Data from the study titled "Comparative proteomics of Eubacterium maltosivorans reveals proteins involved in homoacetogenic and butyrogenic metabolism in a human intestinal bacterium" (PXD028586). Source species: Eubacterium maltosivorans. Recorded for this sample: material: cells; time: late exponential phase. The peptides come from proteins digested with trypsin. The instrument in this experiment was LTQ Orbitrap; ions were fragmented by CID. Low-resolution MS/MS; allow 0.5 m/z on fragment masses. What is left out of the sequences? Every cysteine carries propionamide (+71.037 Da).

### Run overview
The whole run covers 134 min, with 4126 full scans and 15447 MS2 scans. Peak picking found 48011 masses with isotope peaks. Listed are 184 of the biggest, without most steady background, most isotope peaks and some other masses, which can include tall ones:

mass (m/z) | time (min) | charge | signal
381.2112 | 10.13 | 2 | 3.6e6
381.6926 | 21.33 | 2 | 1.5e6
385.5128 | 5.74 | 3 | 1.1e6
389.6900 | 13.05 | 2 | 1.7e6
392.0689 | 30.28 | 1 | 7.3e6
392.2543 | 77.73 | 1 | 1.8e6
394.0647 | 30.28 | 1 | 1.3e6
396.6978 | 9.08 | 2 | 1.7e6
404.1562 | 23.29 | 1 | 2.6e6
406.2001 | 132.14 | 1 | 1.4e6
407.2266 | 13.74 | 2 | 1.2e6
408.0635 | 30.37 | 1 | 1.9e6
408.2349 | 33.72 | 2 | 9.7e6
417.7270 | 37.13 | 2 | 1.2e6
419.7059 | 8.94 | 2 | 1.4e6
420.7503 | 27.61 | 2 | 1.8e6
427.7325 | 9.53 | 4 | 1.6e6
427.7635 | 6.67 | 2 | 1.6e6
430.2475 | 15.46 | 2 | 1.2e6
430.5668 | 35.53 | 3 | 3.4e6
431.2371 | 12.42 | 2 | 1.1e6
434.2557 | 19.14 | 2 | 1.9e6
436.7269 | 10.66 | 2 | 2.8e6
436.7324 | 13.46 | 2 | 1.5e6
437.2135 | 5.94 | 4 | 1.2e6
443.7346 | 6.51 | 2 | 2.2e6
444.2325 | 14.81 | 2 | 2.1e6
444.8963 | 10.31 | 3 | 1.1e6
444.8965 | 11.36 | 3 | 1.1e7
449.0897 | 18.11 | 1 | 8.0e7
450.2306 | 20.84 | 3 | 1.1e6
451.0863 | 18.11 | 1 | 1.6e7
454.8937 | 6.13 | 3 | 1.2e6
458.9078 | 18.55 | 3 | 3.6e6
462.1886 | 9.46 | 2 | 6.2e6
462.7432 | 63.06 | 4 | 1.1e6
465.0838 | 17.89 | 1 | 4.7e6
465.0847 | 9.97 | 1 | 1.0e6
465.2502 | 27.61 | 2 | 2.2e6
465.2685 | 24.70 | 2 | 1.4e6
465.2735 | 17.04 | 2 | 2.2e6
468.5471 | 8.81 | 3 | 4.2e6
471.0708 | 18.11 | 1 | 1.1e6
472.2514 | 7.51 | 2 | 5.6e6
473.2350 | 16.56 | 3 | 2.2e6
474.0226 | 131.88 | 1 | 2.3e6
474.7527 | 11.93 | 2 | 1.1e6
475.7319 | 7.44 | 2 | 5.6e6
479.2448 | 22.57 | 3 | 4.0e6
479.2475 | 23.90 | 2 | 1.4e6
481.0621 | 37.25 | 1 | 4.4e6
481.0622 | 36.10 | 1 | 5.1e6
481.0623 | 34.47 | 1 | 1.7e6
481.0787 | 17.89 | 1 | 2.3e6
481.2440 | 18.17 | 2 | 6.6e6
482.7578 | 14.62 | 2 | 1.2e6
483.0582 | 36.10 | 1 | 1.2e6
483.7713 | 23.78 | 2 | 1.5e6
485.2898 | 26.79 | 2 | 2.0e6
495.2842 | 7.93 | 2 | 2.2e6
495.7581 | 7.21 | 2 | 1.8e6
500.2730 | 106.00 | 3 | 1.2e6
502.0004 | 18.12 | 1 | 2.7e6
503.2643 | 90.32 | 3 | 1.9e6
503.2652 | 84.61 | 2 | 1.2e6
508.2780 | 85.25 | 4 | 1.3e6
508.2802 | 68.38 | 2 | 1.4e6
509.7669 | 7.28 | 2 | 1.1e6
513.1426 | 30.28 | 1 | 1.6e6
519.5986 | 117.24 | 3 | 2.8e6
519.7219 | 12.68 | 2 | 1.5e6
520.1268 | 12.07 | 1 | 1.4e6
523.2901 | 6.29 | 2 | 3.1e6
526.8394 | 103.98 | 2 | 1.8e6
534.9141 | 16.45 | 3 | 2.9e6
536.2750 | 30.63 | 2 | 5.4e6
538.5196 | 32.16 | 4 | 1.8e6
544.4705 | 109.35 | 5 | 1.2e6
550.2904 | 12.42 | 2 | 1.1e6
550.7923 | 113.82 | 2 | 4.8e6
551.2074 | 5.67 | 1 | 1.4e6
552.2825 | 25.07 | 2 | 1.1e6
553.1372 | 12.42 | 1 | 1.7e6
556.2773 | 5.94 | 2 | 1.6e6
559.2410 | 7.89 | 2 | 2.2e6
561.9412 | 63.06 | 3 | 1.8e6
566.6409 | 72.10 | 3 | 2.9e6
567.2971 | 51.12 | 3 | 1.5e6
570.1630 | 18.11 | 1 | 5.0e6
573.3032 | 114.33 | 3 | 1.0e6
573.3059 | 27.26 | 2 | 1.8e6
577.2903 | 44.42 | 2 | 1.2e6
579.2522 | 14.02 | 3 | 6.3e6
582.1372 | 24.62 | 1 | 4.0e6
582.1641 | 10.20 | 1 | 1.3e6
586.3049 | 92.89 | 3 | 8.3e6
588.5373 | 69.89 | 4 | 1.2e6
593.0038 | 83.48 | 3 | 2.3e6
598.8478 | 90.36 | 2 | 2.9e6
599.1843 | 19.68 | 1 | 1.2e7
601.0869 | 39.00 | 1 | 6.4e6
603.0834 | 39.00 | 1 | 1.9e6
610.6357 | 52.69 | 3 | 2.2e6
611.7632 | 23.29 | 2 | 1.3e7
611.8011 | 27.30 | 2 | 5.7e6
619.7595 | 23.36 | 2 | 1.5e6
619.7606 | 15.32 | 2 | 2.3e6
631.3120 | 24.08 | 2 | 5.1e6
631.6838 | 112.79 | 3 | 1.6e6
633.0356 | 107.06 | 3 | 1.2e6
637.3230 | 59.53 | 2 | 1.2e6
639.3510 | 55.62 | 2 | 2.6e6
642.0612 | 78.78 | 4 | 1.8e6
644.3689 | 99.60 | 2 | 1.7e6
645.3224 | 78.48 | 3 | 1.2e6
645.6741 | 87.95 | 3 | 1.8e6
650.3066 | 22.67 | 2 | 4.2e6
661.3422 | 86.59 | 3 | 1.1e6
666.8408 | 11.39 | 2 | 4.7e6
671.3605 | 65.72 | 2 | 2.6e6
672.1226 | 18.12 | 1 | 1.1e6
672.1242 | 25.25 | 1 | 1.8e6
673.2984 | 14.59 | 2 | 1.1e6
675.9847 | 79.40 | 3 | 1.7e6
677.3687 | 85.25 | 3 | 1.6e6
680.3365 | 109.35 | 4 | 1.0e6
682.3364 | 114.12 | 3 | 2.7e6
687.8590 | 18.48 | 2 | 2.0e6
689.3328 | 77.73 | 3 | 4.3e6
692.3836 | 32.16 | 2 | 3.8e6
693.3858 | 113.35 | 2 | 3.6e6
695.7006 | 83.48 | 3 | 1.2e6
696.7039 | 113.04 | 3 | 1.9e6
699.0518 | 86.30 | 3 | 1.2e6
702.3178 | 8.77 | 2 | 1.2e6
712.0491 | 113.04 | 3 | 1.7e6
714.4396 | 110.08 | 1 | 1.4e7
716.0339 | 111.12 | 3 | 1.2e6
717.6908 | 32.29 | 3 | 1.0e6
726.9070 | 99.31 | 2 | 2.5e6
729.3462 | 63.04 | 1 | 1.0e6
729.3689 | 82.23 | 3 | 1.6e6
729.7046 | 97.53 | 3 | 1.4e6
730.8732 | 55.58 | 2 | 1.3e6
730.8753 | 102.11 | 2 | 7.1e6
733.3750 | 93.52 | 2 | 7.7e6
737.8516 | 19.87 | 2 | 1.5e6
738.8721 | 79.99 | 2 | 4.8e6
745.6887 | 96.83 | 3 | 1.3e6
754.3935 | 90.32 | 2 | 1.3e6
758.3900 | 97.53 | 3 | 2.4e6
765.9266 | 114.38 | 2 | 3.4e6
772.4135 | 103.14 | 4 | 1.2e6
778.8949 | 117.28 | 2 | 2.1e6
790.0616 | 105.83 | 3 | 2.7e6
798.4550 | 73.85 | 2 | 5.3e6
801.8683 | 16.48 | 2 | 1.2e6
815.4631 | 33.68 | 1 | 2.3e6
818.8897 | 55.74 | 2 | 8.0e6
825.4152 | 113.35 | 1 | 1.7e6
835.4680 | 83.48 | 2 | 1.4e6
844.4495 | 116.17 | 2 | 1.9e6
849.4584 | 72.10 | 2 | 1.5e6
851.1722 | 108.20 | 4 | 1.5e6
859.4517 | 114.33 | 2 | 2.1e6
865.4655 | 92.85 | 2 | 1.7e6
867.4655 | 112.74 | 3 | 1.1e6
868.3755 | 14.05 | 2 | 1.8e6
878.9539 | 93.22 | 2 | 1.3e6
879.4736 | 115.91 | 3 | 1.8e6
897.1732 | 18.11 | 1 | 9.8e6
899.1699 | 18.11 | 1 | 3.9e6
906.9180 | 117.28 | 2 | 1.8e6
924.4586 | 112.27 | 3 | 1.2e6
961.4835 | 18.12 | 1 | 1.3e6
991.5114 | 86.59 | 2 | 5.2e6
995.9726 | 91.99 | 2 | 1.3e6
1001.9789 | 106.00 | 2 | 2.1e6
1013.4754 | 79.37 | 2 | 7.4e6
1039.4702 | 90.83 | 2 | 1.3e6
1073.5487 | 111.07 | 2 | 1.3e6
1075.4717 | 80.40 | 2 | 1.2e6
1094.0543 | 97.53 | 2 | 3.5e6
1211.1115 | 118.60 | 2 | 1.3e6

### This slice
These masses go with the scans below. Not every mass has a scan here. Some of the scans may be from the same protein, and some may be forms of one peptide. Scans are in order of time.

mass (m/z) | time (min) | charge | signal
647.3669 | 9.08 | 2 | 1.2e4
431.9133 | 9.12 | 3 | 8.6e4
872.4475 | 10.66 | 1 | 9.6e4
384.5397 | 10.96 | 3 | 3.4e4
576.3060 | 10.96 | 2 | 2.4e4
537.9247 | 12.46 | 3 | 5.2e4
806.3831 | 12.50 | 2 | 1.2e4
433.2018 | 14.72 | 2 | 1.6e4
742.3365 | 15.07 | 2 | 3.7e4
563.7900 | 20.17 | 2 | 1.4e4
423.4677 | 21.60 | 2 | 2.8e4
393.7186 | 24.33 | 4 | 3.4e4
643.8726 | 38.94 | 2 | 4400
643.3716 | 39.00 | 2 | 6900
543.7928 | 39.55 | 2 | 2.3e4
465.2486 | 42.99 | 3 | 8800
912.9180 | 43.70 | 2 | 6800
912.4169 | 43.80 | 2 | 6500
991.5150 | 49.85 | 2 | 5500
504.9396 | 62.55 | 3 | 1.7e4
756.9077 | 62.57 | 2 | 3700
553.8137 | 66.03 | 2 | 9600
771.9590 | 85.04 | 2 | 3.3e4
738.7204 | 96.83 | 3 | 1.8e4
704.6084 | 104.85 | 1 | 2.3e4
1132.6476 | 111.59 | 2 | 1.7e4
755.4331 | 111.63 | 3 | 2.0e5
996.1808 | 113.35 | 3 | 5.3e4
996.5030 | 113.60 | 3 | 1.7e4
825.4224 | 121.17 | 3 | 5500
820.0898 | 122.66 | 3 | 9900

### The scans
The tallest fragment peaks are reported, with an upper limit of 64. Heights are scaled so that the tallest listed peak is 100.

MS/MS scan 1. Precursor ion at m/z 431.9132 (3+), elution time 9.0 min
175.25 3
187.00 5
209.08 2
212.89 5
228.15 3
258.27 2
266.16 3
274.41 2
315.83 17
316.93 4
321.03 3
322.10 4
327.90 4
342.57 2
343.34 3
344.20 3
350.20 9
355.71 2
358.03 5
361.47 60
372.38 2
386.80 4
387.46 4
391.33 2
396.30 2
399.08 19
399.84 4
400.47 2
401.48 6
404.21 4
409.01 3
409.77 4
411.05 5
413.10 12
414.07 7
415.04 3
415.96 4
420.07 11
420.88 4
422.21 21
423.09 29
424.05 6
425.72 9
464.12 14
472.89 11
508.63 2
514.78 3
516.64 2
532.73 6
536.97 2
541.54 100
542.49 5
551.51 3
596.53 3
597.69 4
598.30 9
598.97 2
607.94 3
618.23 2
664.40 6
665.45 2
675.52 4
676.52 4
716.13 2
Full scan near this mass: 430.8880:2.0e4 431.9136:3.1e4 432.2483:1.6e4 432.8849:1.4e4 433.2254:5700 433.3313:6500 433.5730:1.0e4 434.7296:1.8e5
Candidates: {"VLHQGEDKIVR": "confident, 99%"}
Source protein: DNA-directed RNA polymerase subunit beta (rpoB, A0A4P9C8F8)
Peak annotations: 315.83 (y5++); 472.89 (y8++); 541.54 (y9++); 361.47 (y9+++); 598.30 (y10++); 399.08 (y10+++); 350.20 (b3+); 464.12 (y8-NH3++ or y8-H2O++)

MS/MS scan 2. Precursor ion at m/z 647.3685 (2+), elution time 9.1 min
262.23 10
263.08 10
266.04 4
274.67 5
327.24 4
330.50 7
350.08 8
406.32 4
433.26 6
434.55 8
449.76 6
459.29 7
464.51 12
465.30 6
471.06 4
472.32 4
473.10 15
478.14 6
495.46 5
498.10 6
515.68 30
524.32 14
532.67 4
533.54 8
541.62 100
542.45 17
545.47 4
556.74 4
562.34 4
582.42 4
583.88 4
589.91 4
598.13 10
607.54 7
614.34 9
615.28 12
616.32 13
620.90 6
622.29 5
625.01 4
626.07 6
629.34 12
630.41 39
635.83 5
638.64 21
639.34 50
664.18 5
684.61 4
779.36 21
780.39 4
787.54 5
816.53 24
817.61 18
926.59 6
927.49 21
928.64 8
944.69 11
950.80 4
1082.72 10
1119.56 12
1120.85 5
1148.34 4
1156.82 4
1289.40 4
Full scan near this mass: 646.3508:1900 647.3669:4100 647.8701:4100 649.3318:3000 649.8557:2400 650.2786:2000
The same neutral mass as scan 1, in a different charge state and at about the same time. Shared peaks include scan 1's b3+, y8++, y9++ and y10++.
Candidates: {"VLHQGEDKIVR": "confident, 99%"}
Source protein: DNA-directed RNA polymerase subunit beta (rpoB, A0A4P9C8F8)
Peak annotations: 515.68 (y4+); 630.41 (y5+); 816.53 (y7+); 944.69 (y8+); 473.10 (y8++); 541.62 (y9++); 598.13 (y10++); 350.08 (b3+); 478.14 (b4+); 664.18 (b6+); 779.36 (b7+); 1119.56 (b10+); 926.59 (y8-H2O+); 927.49 (y8-NH3+); 638.64 (parent-H2O++); 639.34 (parent-NH3++); 780.39 (b7+ M+1); 928.64 (y8-NH3+ M+1)

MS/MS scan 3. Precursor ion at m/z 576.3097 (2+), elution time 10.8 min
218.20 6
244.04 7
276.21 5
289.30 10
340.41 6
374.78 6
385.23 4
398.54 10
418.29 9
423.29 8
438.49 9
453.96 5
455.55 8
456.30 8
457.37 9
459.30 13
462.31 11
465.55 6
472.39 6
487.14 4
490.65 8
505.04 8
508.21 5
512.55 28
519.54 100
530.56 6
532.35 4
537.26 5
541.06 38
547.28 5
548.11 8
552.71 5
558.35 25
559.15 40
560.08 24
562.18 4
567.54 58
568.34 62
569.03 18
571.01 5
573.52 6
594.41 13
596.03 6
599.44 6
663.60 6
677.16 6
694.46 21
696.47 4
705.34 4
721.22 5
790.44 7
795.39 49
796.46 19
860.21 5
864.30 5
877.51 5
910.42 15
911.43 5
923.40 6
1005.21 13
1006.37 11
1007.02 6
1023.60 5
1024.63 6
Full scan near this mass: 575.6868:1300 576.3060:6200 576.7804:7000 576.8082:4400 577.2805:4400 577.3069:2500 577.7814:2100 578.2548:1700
Candidates: {"AGIDNSGVYKK": "confident, 99%"}
Source protein: MurNAc-LAA domain-containing protein (CPZ25_009740, A0A4P9C869)
Peak annotations: 438.49 (y3+); 537.26 (y4+); 594.41 (y5+); 795.39 (y7+); 398.54 (y7++); 910.42 (y8+); 1023.60 (y9+); 512.55 (y9++); 541.06 (y10++); 558.35 (b6+); 877.51 (b9+); 696.47 (b8-H2O+); 567.54 (parent-H2O++); 796.46 (y7+ M+1); 911.43 (y8+ M+1)

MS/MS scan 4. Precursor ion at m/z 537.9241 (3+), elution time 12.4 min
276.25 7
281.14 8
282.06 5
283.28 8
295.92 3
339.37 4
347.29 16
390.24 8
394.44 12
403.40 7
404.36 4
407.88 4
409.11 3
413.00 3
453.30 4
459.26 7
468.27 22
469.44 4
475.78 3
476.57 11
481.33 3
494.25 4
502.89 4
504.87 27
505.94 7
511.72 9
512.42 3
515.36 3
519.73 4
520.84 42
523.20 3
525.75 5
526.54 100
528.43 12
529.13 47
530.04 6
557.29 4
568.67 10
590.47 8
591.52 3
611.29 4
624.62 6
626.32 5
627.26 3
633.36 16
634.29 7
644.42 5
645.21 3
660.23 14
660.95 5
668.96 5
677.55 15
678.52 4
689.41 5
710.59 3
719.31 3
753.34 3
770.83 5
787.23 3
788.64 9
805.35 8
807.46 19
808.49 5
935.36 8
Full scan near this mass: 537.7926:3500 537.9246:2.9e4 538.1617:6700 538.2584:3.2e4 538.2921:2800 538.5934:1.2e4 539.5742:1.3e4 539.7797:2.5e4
Candidates: {"KLADESYQSNEATR": "confident, 99%"}
Source protein: MurNAc-LAA domain-containing protein (CPZ25_009740, A0A4P9C869)
Peak annotations: 276.25 (y2+); 347.29 (y3+); 590.47 (y5+); 805.35 (y7+); 403.40 (y7++); 528.43 (y9++); 557.29 (b5+); 644.42 (b6+); 807.46 (b7+); 935.36 (b8+); 468.27 (b8++); 511.72 (b9++); 568.67 (b10++); 633.36 (b11++); 394.44 (y7-H2O++); 476.57 (y4+ or y8-NH3++); 677.55 (y6+ or y12-NH3++); 591.52 (y5+ M+1); 808.49 (b7+ M+1)

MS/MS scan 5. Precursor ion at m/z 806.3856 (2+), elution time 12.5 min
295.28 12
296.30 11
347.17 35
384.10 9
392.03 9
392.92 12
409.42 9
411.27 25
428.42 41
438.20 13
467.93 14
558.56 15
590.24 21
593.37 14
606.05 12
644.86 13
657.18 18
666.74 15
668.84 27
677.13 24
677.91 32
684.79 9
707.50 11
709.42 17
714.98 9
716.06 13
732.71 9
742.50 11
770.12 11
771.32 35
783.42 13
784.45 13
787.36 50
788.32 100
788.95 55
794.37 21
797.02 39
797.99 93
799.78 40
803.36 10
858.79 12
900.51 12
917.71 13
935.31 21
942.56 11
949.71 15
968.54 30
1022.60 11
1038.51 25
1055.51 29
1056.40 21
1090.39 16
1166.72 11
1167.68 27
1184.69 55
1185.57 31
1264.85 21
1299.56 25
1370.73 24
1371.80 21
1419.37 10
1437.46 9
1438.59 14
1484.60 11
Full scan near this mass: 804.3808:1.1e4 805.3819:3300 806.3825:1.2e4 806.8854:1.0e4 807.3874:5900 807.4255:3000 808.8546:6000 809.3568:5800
The same neutral mass as scan 4, in a different charge state and at about the same time. Recurring here: that scan's b8+, y3+ and y5+.
Candidates: {"KLADESYQSNEATR": "confident, 99%"}
Source protein: MurNAc-LAA domain-containing protein (CPZ25_009740, A0A4P9C869)
Peak annotations: 347.17 (y3+); 590.24 (y5+); 968.54 (y8+); 1055.51 (y9+); 1184.69 (y10+); 1299.56 (y11+); 1370.73 (y12+); 742.50 (y13++); 428.42 (b4+); 935.31 (b8+); 1022.60 (b9+); 1038.51 (y9-NH3+); 295.28 (b3-H2O+); 411.27 (b4-NH3+); 677.13 (y6+ or y12-H2O++); 797.02 (parent-H2O++); 1056.40 (y9+ M+1); 1185.57 (y10+ M+1); 1371.80 (y12+ M+1)

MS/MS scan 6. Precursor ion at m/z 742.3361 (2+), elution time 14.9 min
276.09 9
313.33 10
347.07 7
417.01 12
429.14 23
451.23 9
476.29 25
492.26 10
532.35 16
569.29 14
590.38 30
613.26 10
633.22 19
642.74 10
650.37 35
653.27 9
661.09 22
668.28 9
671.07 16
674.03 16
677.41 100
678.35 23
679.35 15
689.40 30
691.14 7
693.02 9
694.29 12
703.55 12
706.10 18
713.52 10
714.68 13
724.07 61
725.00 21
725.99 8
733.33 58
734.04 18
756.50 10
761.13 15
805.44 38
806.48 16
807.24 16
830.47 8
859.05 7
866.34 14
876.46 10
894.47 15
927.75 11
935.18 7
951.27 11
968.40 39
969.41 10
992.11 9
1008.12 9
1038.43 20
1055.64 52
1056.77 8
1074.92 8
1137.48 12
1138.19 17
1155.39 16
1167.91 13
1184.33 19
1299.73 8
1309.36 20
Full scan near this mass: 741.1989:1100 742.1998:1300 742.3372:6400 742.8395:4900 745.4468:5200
Against scan 4, the neutral mass is about 128.09 Da lighter. The peaks in common include scan 4's y2+, y3+, y5+ and y7+. Moved by the same mass: scan 4's b5+ to 429.14 (b4+ here), b8+ to 807.24 (b7+ here).
Candidates: {"LADESYQSNEATR": "confident, 99%"}
Source protein: MurNAc-LAA domain-containing protein (CPZ25_009740, A0A4P9C869)
Peak annotations: 276.09 (y2+); 347.07 (y3+); 476.29 (y4+); 590.38 (y5+); 677.41 (y6+); 805.44 (y7+); 968.40 (y8+); 1055.64 (y9+); 1184.33 (y10+); 1299.73 (y11+); 650.37 (y11++); 429.14 (b4+); 807.24 (b7+); 894.47 (b8+); 1137.48 (b10+); 1309.36 (b12+); 1038.43 (y9-NH3+); 876.46 (b8-H2O+); 733.33 (parent-H2O++); 678.35 (y6+ M+1); 806.48 (y7+ M+1); 969.41 (y8+ M+1); 1056.77 (y9+ M+1)

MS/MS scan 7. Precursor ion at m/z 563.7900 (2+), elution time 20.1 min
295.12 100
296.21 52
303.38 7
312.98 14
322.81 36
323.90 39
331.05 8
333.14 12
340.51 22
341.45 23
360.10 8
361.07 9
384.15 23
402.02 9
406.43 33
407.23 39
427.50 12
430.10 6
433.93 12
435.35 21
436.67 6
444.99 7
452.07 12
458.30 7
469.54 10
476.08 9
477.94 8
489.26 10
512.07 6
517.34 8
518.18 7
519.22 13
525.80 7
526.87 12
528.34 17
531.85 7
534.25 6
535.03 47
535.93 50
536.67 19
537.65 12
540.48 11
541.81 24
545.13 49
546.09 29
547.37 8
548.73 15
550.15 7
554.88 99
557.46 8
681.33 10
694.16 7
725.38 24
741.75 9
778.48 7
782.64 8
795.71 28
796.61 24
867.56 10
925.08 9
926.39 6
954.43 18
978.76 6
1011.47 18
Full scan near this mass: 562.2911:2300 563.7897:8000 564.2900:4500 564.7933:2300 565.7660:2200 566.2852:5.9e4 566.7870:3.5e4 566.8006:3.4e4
Candidates: {"TASAAGGTYSLK": "probable, 90%"}
Source protein: 3-dehydroquinate dehydratase (aroD, A0A4P9CAX8)
Peak annotations: 725.38 (y7+); 954.43 (y10+); 477.94 (y10++); 331.05 (b4+); 402.02 (b5+); 778.48 (y8-H2O+); 384.15 (b5-H2O+); 867.56 (y9+ or b10+); 554.88 (parent-H2O++)

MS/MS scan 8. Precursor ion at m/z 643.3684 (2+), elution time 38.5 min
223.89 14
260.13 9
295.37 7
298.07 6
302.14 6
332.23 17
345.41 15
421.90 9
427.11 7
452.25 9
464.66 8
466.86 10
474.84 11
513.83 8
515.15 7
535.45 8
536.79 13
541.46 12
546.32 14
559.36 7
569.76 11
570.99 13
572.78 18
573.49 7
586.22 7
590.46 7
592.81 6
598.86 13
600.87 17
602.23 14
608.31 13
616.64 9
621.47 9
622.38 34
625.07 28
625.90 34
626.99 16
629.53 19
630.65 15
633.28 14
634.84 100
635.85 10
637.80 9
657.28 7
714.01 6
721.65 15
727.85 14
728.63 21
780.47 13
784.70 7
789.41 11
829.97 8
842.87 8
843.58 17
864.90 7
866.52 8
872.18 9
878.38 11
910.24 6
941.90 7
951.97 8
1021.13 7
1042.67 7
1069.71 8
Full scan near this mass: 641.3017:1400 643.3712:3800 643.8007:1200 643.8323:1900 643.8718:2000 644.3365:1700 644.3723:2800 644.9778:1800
Candidates: {"SEDILVGKVTPK": "confident, 99%"}
Source protein: DNA-directed RNA polymerase subunit beta (rpoB, A0A4P9C8F8)
Peak annotations: 345.41 (y3+); 629.53 (y6+); 728.63 (y7+); 1069.71 (y10+); 535.45 (y10++); 332.23 (b3+); 1042.67 (b10+); 634.84 (parent-H2O++)

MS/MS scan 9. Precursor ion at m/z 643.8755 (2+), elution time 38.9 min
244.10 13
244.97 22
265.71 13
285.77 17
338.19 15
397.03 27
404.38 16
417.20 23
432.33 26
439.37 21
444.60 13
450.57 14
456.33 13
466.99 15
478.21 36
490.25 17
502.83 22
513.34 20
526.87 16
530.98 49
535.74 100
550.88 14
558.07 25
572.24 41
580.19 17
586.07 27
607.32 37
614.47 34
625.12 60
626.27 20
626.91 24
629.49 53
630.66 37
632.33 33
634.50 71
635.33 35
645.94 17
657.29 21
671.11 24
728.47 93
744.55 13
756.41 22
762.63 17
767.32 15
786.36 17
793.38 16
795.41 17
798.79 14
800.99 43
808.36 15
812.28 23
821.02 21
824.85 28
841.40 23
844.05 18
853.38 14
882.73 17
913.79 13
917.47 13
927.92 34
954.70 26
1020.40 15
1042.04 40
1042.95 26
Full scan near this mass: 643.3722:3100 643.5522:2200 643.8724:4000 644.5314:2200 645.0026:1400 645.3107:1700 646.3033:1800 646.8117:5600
Candidates: {"SEDILVGKVTPK with an M+1 precursor": "confident, 99%"}
Source protein: DNA-directed RNA polymerase subunit beta (rpoB, A0A4P9C8F8)
Peak annotations: 244.10 (y2+); 572.24 (y5+); 629.49 (y6+); 728.47 (y7+); 841.40 (y8+); 954.70 (y9+); 478.21 (y9++); 535.74 (y10++); 657.29 (b6+); 417.20 (a4+); 634.50 (parent-H2O++)

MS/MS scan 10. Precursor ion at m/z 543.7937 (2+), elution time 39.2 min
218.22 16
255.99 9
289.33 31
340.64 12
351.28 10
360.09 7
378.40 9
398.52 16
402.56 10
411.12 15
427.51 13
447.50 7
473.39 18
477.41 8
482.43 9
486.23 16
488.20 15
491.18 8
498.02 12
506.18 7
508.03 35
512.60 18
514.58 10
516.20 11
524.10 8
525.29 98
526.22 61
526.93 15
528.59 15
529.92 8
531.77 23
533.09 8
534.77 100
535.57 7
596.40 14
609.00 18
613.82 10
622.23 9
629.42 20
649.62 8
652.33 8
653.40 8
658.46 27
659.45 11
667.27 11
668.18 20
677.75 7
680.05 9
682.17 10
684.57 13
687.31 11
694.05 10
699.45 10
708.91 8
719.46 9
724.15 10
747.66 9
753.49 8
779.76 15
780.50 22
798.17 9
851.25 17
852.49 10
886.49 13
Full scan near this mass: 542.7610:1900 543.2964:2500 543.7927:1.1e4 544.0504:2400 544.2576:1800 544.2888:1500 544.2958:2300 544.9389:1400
Candidates: {"EADLNAALAAK": "confident, 99%"}
Source protein: MurNAc-LAA domain-containing protein (CPZ25_009740, A0A4P9C869)
Peak annotations: 218.22 (y2+); 289.33 (y3+); 473.39 (y5+); 658.46 (y7+); 886.49 (y9+); 411.12 (b4-H2O+); 525.29 (b5-H2O+); 596.40 (b6-H2O+); 667.27 (b7-H2O+); 780.50 (b8-H2O+); 534.77 (parent-H2O++); 659.45 (y7+ M+1)

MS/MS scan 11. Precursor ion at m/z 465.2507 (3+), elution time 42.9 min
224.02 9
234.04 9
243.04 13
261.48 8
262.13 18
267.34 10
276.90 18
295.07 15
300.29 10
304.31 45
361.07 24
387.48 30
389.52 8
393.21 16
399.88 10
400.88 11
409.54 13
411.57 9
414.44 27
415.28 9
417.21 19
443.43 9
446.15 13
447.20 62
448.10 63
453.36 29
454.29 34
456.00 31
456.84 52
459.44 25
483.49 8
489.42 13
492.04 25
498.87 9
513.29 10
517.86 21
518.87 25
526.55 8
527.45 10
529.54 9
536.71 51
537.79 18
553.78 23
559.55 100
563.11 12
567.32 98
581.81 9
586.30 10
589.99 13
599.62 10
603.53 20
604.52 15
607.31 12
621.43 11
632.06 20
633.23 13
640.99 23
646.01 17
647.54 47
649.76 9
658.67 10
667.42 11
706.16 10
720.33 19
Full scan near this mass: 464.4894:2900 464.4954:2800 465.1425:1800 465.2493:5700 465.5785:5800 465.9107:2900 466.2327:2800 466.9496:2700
Candidates: no confident match

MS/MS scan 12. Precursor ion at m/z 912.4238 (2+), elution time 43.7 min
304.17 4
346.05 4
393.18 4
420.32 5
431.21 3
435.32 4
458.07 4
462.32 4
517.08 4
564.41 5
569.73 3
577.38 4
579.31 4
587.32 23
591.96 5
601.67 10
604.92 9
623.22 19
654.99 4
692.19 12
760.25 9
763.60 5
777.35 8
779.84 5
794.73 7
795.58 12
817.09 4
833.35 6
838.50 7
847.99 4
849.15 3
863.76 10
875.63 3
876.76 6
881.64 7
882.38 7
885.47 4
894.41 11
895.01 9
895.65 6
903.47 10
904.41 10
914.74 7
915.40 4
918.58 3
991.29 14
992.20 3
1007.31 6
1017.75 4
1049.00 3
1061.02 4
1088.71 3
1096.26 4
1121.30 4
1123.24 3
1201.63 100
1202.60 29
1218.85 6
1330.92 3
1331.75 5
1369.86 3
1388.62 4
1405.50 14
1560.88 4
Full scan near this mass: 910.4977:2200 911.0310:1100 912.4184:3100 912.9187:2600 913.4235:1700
Candidates: {"AYASTEPLNNACVDER": "probable, 90%"}
Source protein: MurNAc-LAA domain-containing protein (CPZ25_009740, A0A4P9C869)
Peak annotations: 304.17 (y2+); 692.19 (y5+); 991.29 (y8+); 1201.63 (y10+); 601.67 (y10++); 760.25 (y13++); 795.58 (y14++); 393.18 (b4+); 623.22 (b6+); 833.35 (b8+); 1405.50 (b13+); 1388.62 (b13-NH3+); 903.47 (parent-H2O++); 992.20 (y8+ M+1); 1202.60 (y10+ M+1)

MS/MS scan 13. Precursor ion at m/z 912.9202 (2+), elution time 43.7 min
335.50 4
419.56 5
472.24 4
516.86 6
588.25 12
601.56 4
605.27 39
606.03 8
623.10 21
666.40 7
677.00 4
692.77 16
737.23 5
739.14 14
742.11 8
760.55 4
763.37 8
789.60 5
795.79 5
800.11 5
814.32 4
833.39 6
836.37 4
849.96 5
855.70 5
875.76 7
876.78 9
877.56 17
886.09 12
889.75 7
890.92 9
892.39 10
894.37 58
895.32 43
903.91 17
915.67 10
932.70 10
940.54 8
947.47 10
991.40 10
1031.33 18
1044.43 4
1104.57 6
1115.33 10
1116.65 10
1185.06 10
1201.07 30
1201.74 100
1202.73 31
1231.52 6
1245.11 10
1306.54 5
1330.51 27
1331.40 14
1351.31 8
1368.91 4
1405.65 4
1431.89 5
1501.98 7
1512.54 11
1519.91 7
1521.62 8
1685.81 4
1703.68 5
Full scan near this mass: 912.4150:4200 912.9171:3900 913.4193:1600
Candidates: {"AYASTEPLNNACVDER with an M+1 precursor": "confident, 99%"}
Source protein: MurNAc-LAA domain-containing protein (CPZ25_009740, A0A4P9C869)
Peak annotations: 763.37 (y6+); 877.56 (y7+); 991.40 (y8+); 1201.74 (y10+); 601.56 (y10++); 1330.51 (y11+); 876.78 (y15++); 623.10 (b6+); 833.39 (b8+); 947.47 (b9+); 1306.54 (b12+); 1405.65 (b13+); 605.27 (b6-H2O+); 1044.43 (b10-NH3+); 1115.33 (b11-NH3+); 1202.73 (y10+ M+1); 1331.40 (y11+ M+1)

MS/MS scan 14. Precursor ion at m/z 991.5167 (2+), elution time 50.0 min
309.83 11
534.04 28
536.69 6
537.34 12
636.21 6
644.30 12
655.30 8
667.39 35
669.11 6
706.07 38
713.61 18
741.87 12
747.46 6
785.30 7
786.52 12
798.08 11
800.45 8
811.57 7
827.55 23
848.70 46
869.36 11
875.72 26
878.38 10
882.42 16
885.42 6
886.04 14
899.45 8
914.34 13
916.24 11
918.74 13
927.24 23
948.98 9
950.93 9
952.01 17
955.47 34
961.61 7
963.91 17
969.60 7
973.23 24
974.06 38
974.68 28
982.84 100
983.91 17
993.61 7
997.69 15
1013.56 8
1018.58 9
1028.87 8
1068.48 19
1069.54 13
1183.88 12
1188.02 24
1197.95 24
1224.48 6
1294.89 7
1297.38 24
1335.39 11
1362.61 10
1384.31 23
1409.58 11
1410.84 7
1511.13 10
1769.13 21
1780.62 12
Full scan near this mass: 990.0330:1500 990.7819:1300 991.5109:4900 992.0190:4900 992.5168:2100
Candidates: {"TIAEGTPDEIKNNPDVIR": "confident, 99%"}
Source protein: ABC transporter ATP-binding protein (CPZ25_019055, A0A4P9CEI6)
Peak annotations: 713.61 (y6+); 827.55 (y7+); 955.47 (y8+); 1068.48 (y9+); 1197.95 (y10+); 1409.58 (y12+); 1511.13 (y13+); 785.30 (b8+); 914.34 (b9+); 1294.89 (y11-H2O+); 875.72 (y16-H2O++); 982.84 (parent-H2O++); 1069.54 (y9+ M+1)

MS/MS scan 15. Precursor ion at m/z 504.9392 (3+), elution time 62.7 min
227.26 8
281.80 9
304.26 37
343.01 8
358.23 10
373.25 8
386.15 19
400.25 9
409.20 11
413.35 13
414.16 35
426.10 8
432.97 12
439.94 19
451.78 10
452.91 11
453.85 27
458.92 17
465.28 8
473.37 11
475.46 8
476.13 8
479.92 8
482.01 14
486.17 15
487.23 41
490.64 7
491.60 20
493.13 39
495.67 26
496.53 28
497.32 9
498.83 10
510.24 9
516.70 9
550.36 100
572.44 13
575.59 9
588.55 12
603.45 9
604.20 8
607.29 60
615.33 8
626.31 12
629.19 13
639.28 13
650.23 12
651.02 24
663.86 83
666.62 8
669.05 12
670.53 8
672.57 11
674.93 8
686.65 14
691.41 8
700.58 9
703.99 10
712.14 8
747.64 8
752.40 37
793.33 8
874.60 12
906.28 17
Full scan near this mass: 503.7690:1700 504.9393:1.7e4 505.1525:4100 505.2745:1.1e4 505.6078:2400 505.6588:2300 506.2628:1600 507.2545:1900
Candidates: {"GENIPKPGIPESFK": "probable, 90%"}
Source protein: DNA-directed RNA polymerase subunit beta (rpoB, A0A4P9C8F8)
Peak annotations: 510.24 (y4+); 607.29 (y5+); 304.26 (y5++); 874.60 (y8+); 550.36 (y10++); 663.86 (y12++); 414.16 (b4+); 639.28 (b6+); 793.33 (b8+); 453.85 (b9++)

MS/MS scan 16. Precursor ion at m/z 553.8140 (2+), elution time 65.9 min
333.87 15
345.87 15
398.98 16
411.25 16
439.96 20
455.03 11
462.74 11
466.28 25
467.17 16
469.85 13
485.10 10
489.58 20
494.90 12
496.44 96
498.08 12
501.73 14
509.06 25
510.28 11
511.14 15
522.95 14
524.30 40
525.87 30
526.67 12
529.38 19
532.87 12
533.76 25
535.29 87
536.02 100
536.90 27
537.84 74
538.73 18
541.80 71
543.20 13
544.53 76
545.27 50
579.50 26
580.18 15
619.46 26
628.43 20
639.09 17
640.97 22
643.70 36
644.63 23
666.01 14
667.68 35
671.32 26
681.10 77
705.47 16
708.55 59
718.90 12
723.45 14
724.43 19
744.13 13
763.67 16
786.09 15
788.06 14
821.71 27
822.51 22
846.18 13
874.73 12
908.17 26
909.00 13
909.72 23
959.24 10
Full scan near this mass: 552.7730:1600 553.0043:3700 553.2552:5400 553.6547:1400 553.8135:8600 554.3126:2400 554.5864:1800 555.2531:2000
Candidates: {"DGLLEIYKR": "confident, 98%"}
Source protein: DNA-directed RNA polymerase subunit beta (rpoB, A0A4P9C8F8)
Peak annotations: 466.28 (y3+); 579.50 (y4+); 708.55 (y5+); 821.71 (y6+); 496.44 (y8++); 544.53 (parent-H2O++)

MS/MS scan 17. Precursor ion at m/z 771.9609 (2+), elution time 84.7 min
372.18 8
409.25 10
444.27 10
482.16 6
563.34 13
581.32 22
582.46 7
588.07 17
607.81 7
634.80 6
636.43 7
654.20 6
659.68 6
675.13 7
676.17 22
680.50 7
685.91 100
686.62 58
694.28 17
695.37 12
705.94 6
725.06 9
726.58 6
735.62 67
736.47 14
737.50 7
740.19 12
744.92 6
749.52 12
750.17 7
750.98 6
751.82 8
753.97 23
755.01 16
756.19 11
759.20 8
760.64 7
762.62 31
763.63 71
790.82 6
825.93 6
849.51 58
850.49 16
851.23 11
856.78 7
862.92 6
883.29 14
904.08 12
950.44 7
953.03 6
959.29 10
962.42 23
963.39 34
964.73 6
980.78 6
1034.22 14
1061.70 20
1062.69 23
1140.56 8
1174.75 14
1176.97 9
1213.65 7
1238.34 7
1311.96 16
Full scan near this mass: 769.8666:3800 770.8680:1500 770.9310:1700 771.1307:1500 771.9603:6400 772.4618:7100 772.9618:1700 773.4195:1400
Candidates: {"ATPVIVINPGHLVGR": "confident, 99%"}
Source protein: MurNAc-LAA domain-containing protein (CPZ25_009740, A0A4P9C869)
Peak annotations: 444.27 (y4+); 735.62 (y7+); 849.51 (y8+); 1061.70 (y10+); 1174.75 (y11+); 588.07 (y11++); 685.91 (y13++); 694.28 (b7+); 1311.96 (b13+); 563.34 (b6-H2O+ or y5-H2O+); 581.32 (y5+ or b6+); 962.42 (y9+ or b10+); 762.62 (parent-H2O++); 736.47 (y7+ M+1); 850.49 (y8+ M+1)

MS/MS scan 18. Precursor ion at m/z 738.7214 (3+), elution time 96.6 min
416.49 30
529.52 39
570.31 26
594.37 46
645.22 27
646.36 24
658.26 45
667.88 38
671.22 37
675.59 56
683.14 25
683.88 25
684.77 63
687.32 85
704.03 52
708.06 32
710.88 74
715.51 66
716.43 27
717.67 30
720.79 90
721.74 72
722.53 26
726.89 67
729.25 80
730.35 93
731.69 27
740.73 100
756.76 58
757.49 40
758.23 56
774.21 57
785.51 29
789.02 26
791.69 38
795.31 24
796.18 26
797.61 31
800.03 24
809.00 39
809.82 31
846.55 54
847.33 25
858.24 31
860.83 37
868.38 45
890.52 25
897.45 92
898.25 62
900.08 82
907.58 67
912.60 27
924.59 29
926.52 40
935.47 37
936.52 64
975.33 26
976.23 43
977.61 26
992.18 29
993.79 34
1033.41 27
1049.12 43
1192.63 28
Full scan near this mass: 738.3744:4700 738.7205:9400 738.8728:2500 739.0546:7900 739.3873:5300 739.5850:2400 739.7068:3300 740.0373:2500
Candidates: {"VKAGEIIADGPSTEMGELALGR": "confident, 99%"}
Source protein: DNA-directed RNA polymerase subunit beta (rpoB, A0A4P9C8F8)
Peak annotations: 416.49 (y4+); 529.52 (y5+); 658.26 (y6+); 715.51 (y7+); 846.55 (y8+); 975.33 (y9+); 809.00 (y16++); 897.45 (b9+); 684.77 (b14++); 900.08 (b18++); 935.47 (b19++); 992.18 (b20++); 800.03 (y16-H2O++); 716.43 (y7+ M+1); 898.25 (b9+ M+1)

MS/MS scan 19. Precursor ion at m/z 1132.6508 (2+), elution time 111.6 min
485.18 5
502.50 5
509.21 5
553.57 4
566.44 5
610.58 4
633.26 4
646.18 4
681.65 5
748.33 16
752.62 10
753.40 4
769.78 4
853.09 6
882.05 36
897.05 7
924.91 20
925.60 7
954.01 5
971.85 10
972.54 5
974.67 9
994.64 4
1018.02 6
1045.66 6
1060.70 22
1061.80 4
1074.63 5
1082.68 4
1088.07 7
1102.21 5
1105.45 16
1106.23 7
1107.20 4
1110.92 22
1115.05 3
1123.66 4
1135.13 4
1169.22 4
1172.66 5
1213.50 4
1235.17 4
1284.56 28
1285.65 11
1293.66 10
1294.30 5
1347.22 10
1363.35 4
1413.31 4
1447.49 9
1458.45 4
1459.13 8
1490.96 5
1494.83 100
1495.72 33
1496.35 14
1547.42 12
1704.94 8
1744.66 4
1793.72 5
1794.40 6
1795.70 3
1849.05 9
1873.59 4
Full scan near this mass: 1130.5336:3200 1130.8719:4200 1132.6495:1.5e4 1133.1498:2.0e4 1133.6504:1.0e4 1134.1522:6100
Candidates: {"TGASVSGPIPLPTDKEVITILR": "probable, 90%"}
Source protein: Small ribosomal subunit protein uS10 (rpsJ, A0A4P9C8C3)
Peak annotations: 1284.56 (y11+); 1494.83 (y13+); 748.33 (y13++); 1704.94 (y15+); 853.09 (y15++); 1849.05 (y17+); 924.91 (y17++); 974.67 (y18++); 1018.02 (y19++); 1293.66 (b14+); 485.18 (b6-H2O+); 1123.66 (parent-H2O++); 1285.65 (y11+ M+1); 1495.72 (y13+ M+1)

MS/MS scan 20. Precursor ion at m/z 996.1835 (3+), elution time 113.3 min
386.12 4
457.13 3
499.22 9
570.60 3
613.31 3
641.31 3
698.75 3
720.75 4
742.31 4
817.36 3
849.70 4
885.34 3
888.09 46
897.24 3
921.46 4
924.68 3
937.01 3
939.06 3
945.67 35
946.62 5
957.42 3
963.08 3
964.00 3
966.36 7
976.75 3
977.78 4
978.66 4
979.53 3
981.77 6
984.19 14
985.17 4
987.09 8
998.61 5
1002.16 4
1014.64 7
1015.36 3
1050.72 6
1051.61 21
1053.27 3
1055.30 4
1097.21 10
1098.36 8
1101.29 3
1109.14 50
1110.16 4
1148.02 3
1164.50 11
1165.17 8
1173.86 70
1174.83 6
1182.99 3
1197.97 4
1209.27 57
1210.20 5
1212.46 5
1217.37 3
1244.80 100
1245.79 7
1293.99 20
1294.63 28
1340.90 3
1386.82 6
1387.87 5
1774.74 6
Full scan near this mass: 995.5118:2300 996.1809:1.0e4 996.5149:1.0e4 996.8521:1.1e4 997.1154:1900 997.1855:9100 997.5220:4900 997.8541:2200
Candidates: {"ITGQVAAEDVIDPETGEVLAEEGQIFKK": "probable, 90%"}
Source protein: DNA-directed RNA polymerase subunit beta (rpoB, A0A4P9C8F8)
Peak annotations: 1774.74 (y16+); 888.09 (y16++); 945.67 (y17++); 1002.16 (y18++); 1051.61 (y19++); 1109.14 (y20++); 1173.86 (y21++); 1209.27 (y22++); 1244.80 (y23++); 1294.63 (y24++); 1386.82 (y26++); 499.22 (b5+); 641.31 (b7+); 885.34 (b9+); 984.19 (b10+); 1097.21 (b11+); 1212.46 (b12+); 1164.50 (y21-H2O++); 966.36 (b10-H2O+); 985.17 (b10+ M+1); 1098.36 (b11+ M+1)

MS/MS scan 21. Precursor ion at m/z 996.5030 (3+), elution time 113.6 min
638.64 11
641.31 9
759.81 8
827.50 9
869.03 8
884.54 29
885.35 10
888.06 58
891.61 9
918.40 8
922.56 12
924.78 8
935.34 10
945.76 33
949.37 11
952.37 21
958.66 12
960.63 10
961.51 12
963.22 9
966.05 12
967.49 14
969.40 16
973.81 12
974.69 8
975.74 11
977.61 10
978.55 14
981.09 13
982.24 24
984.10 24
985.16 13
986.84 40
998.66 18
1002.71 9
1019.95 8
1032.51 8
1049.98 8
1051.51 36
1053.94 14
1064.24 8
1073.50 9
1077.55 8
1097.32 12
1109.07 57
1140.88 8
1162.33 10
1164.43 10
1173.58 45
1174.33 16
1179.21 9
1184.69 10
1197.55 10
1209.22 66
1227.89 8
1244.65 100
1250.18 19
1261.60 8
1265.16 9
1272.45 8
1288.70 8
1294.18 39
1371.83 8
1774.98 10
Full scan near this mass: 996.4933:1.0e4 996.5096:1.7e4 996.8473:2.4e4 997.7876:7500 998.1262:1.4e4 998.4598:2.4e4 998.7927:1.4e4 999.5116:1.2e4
Candidates: {"ITGQVAAEDVIDPETGEVLAEEGQIFKK with an M+1 precursor": "probable, 90%"}
Source protein: DNA-directed RNA polymerase subunit beta (rpoB, A0A4P9C8F8)
Peak annotations: 978.55 (y8+); 1261.60 (y11+); 888.06 (y16++); 945.76 (y17++); 1051.51 (y19++); 1109.07 (y20++); 1173.58 (y21++); 1209.22 (y22++); 1244.65 (y23++); 1294.18 (y24++); 924.78 (y26+++); 641.31 (b7+); 1097.32 (b11+); 969.40 (b19++); 1032.51 (y9-NH3+); 1162.33 (y10+ or b23++)

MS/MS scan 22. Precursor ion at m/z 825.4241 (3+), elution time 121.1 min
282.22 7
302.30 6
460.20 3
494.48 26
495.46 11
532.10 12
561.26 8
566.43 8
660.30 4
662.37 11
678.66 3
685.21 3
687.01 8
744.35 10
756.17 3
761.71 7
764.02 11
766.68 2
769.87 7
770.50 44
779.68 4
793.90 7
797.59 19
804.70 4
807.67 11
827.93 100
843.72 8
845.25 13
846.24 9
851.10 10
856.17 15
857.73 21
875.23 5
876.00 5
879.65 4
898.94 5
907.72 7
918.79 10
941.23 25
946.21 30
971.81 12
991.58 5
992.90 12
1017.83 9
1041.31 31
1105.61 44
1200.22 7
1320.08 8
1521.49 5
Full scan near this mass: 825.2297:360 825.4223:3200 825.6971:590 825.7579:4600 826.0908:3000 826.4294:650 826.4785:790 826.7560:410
Candidates: {"M(ox)CPIETPEGPNIGLIGSLATFAR": "likely, 80%"}
Source protein: DNA-directed RNA polymerase subunit beta (rpoB, A0A4P9C8F8), if the peptide is right
Peak annotations: 494.48 (y4+); 1105.61 (y11+); 907.72 (y18++); 971.81 (y19++); 532.10 (b4+); 685.21 (b12++); 770.50 (b14++); 1041.31 (b20++); 660.30 (y6-H2O+); 744.35 (b6-H2O+ or y15++); 495.46 (y4+ M+1)

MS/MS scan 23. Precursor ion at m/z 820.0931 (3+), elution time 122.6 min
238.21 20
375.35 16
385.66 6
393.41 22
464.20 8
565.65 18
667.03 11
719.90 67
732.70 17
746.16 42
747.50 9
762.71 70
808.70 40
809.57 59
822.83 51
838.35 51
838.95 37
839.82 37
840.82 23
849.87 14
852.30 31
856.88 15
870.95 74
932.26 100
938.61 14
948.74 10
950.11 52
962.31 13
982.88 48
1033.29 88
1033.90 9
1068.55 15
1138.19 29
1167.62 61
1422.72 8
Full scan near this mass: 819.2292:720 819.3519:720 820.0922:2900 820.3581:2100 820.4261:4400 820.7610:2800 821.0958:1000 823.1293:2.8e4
Candidates: {"MCPIETPEGPNIGLIGSLATFAR": "likely, 80%"}
Source protein: DNA-directed RNA polymerase subunit beta (rpoB, A0A4P9C8F8), if the peptide is right
Peak annotations: 393.41 (y3+); 565.65 (y5+); 822.83 (y8+); 667.03 (y13++); 808.70 (y16++); 762.71 (b14++); 1033.90 (b20++); 747.50 (y7-H2O+); 1068.55 (y21-H2O++); 938.61 (b18-H2O++); 375.35 (a3+ or y3-H2O+)

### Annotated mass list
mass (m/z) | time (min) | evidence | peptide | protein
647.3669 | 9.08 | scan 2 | VLHQGEDKIVR | rpoB
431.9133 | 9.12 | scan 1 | VLHQGEDKIVR | rpoB
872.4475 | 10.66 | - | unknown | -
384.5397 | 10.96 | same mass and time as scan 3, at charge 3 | AGIDNSGVYKK | MurNAc-LAA domain-containing protein (A0A4P9C869)
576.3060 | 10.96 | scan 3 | AGIDNSGVYKK | MurNAc-LAA domain-containing protein (A0A4P9C869)
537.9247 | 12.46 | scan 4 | KLADESYQSNEATR | MurNAc-LAA domain-containing protein (A0A4P9C869)
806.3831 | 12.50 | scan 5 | KLADESYQSNEATR | MurNAc-LAA domain-containing protein (A0A4P9C869)
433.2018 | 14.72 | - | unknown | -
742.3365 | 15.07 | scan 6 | LADESYQSNEATR | MurNAc-LAA domain-containing protein (A0A4P9C869)
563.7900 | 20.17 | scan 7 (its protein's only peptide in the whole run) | TASAAGGTYSLK | aroD (rests on one peptide)
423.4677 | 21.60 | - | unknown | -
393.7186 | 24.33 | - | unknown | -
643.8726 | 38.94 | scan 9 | SEDILVGKVTPK with an M+1 precursor | rpoB
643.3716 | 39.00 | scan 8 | SEDILVGKVTPK | rpoB
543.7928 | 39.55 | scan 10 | EADLNAALAAK | MurNAc-LAA domain-containing protein (A0A4P9C869)
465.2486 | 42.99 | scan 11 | unknown | -
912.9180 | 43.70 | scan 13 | AYASTEPLNNACVDER with an M+1 precursor | MurNAc-LAA domain-containing protein (A0A4P9C869)
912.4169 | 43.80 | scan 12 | AYASTEPLNNACVDER | MurNAc-LAA domain-containing protein (A0A4P9C869)
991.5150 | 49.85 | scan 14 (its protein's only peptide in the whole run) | TIAEGTPDEIKNNPDVIR | ABC transporter ATP-binding protein (A0A4P9CEI6) (rests on one peptide)
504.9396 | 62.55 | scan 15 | GENIPKPGIPESFK | rpoB
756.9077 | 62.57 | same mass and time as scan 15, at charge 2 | GENIPKPGIPESFK | rpoB
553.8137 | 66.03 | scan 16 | DGLLEIYKR | rpoB
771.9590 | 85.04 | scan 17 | ATPVIVINPGHLVGR | MurNAc-LAA domain-containing protein (A0A4P9C869)
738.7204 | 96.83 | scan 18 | VKAGEIIADGPSTEMGELALGR | rpoB
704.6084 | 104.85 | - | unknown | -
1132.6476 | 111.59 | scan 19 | TGASVSGPIPLPTDKEVITILR | rpsJ
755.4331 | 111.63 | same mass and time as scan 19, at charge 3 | TGASVSGPIPLPTDKEVITILR | rpsJ
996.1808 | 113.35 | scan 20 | ITGQVAAEDVIDPETGEVLAEEGQIFKK | rpoB
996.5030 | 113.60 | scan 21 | ITGQVAAEDVIDPETGEVLAEEGQIFKK with an M+1 precursor | rpoB
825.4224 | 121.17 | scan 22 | M(ox)CPIETPEGPNIGLIGSLATFAR (uncertain) | rpoB, if the peptide is right
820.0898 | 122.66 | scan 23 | MCPIETPEGPNIGLIGSLATFAR (uncertain) | rpoB, if the peptide is right

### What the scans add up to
- Scans 1, 2, 8, 9, 15, 16, 18, 20 and 21: 6 peptides of DNA-directed RNA polymerase subunit beta (rpoB, A0A4P9C8F8). These scans cover residues 235-243, 289-316, 334-344, 759-780, 861-872 and 1140-1153 of its 1229 residues. Scans 22 and 23 may belong here too.
- Scans 3, 4, 5, 6, 10, 12, 13 and 17: 6 peptides of MurNAc-LAA domain-containing protein (CPZ25_009740, A0A4P9C869). These scans cover residues 30-44, 57-67, 147-157, 232-245 and 916-931 of its 975 residues.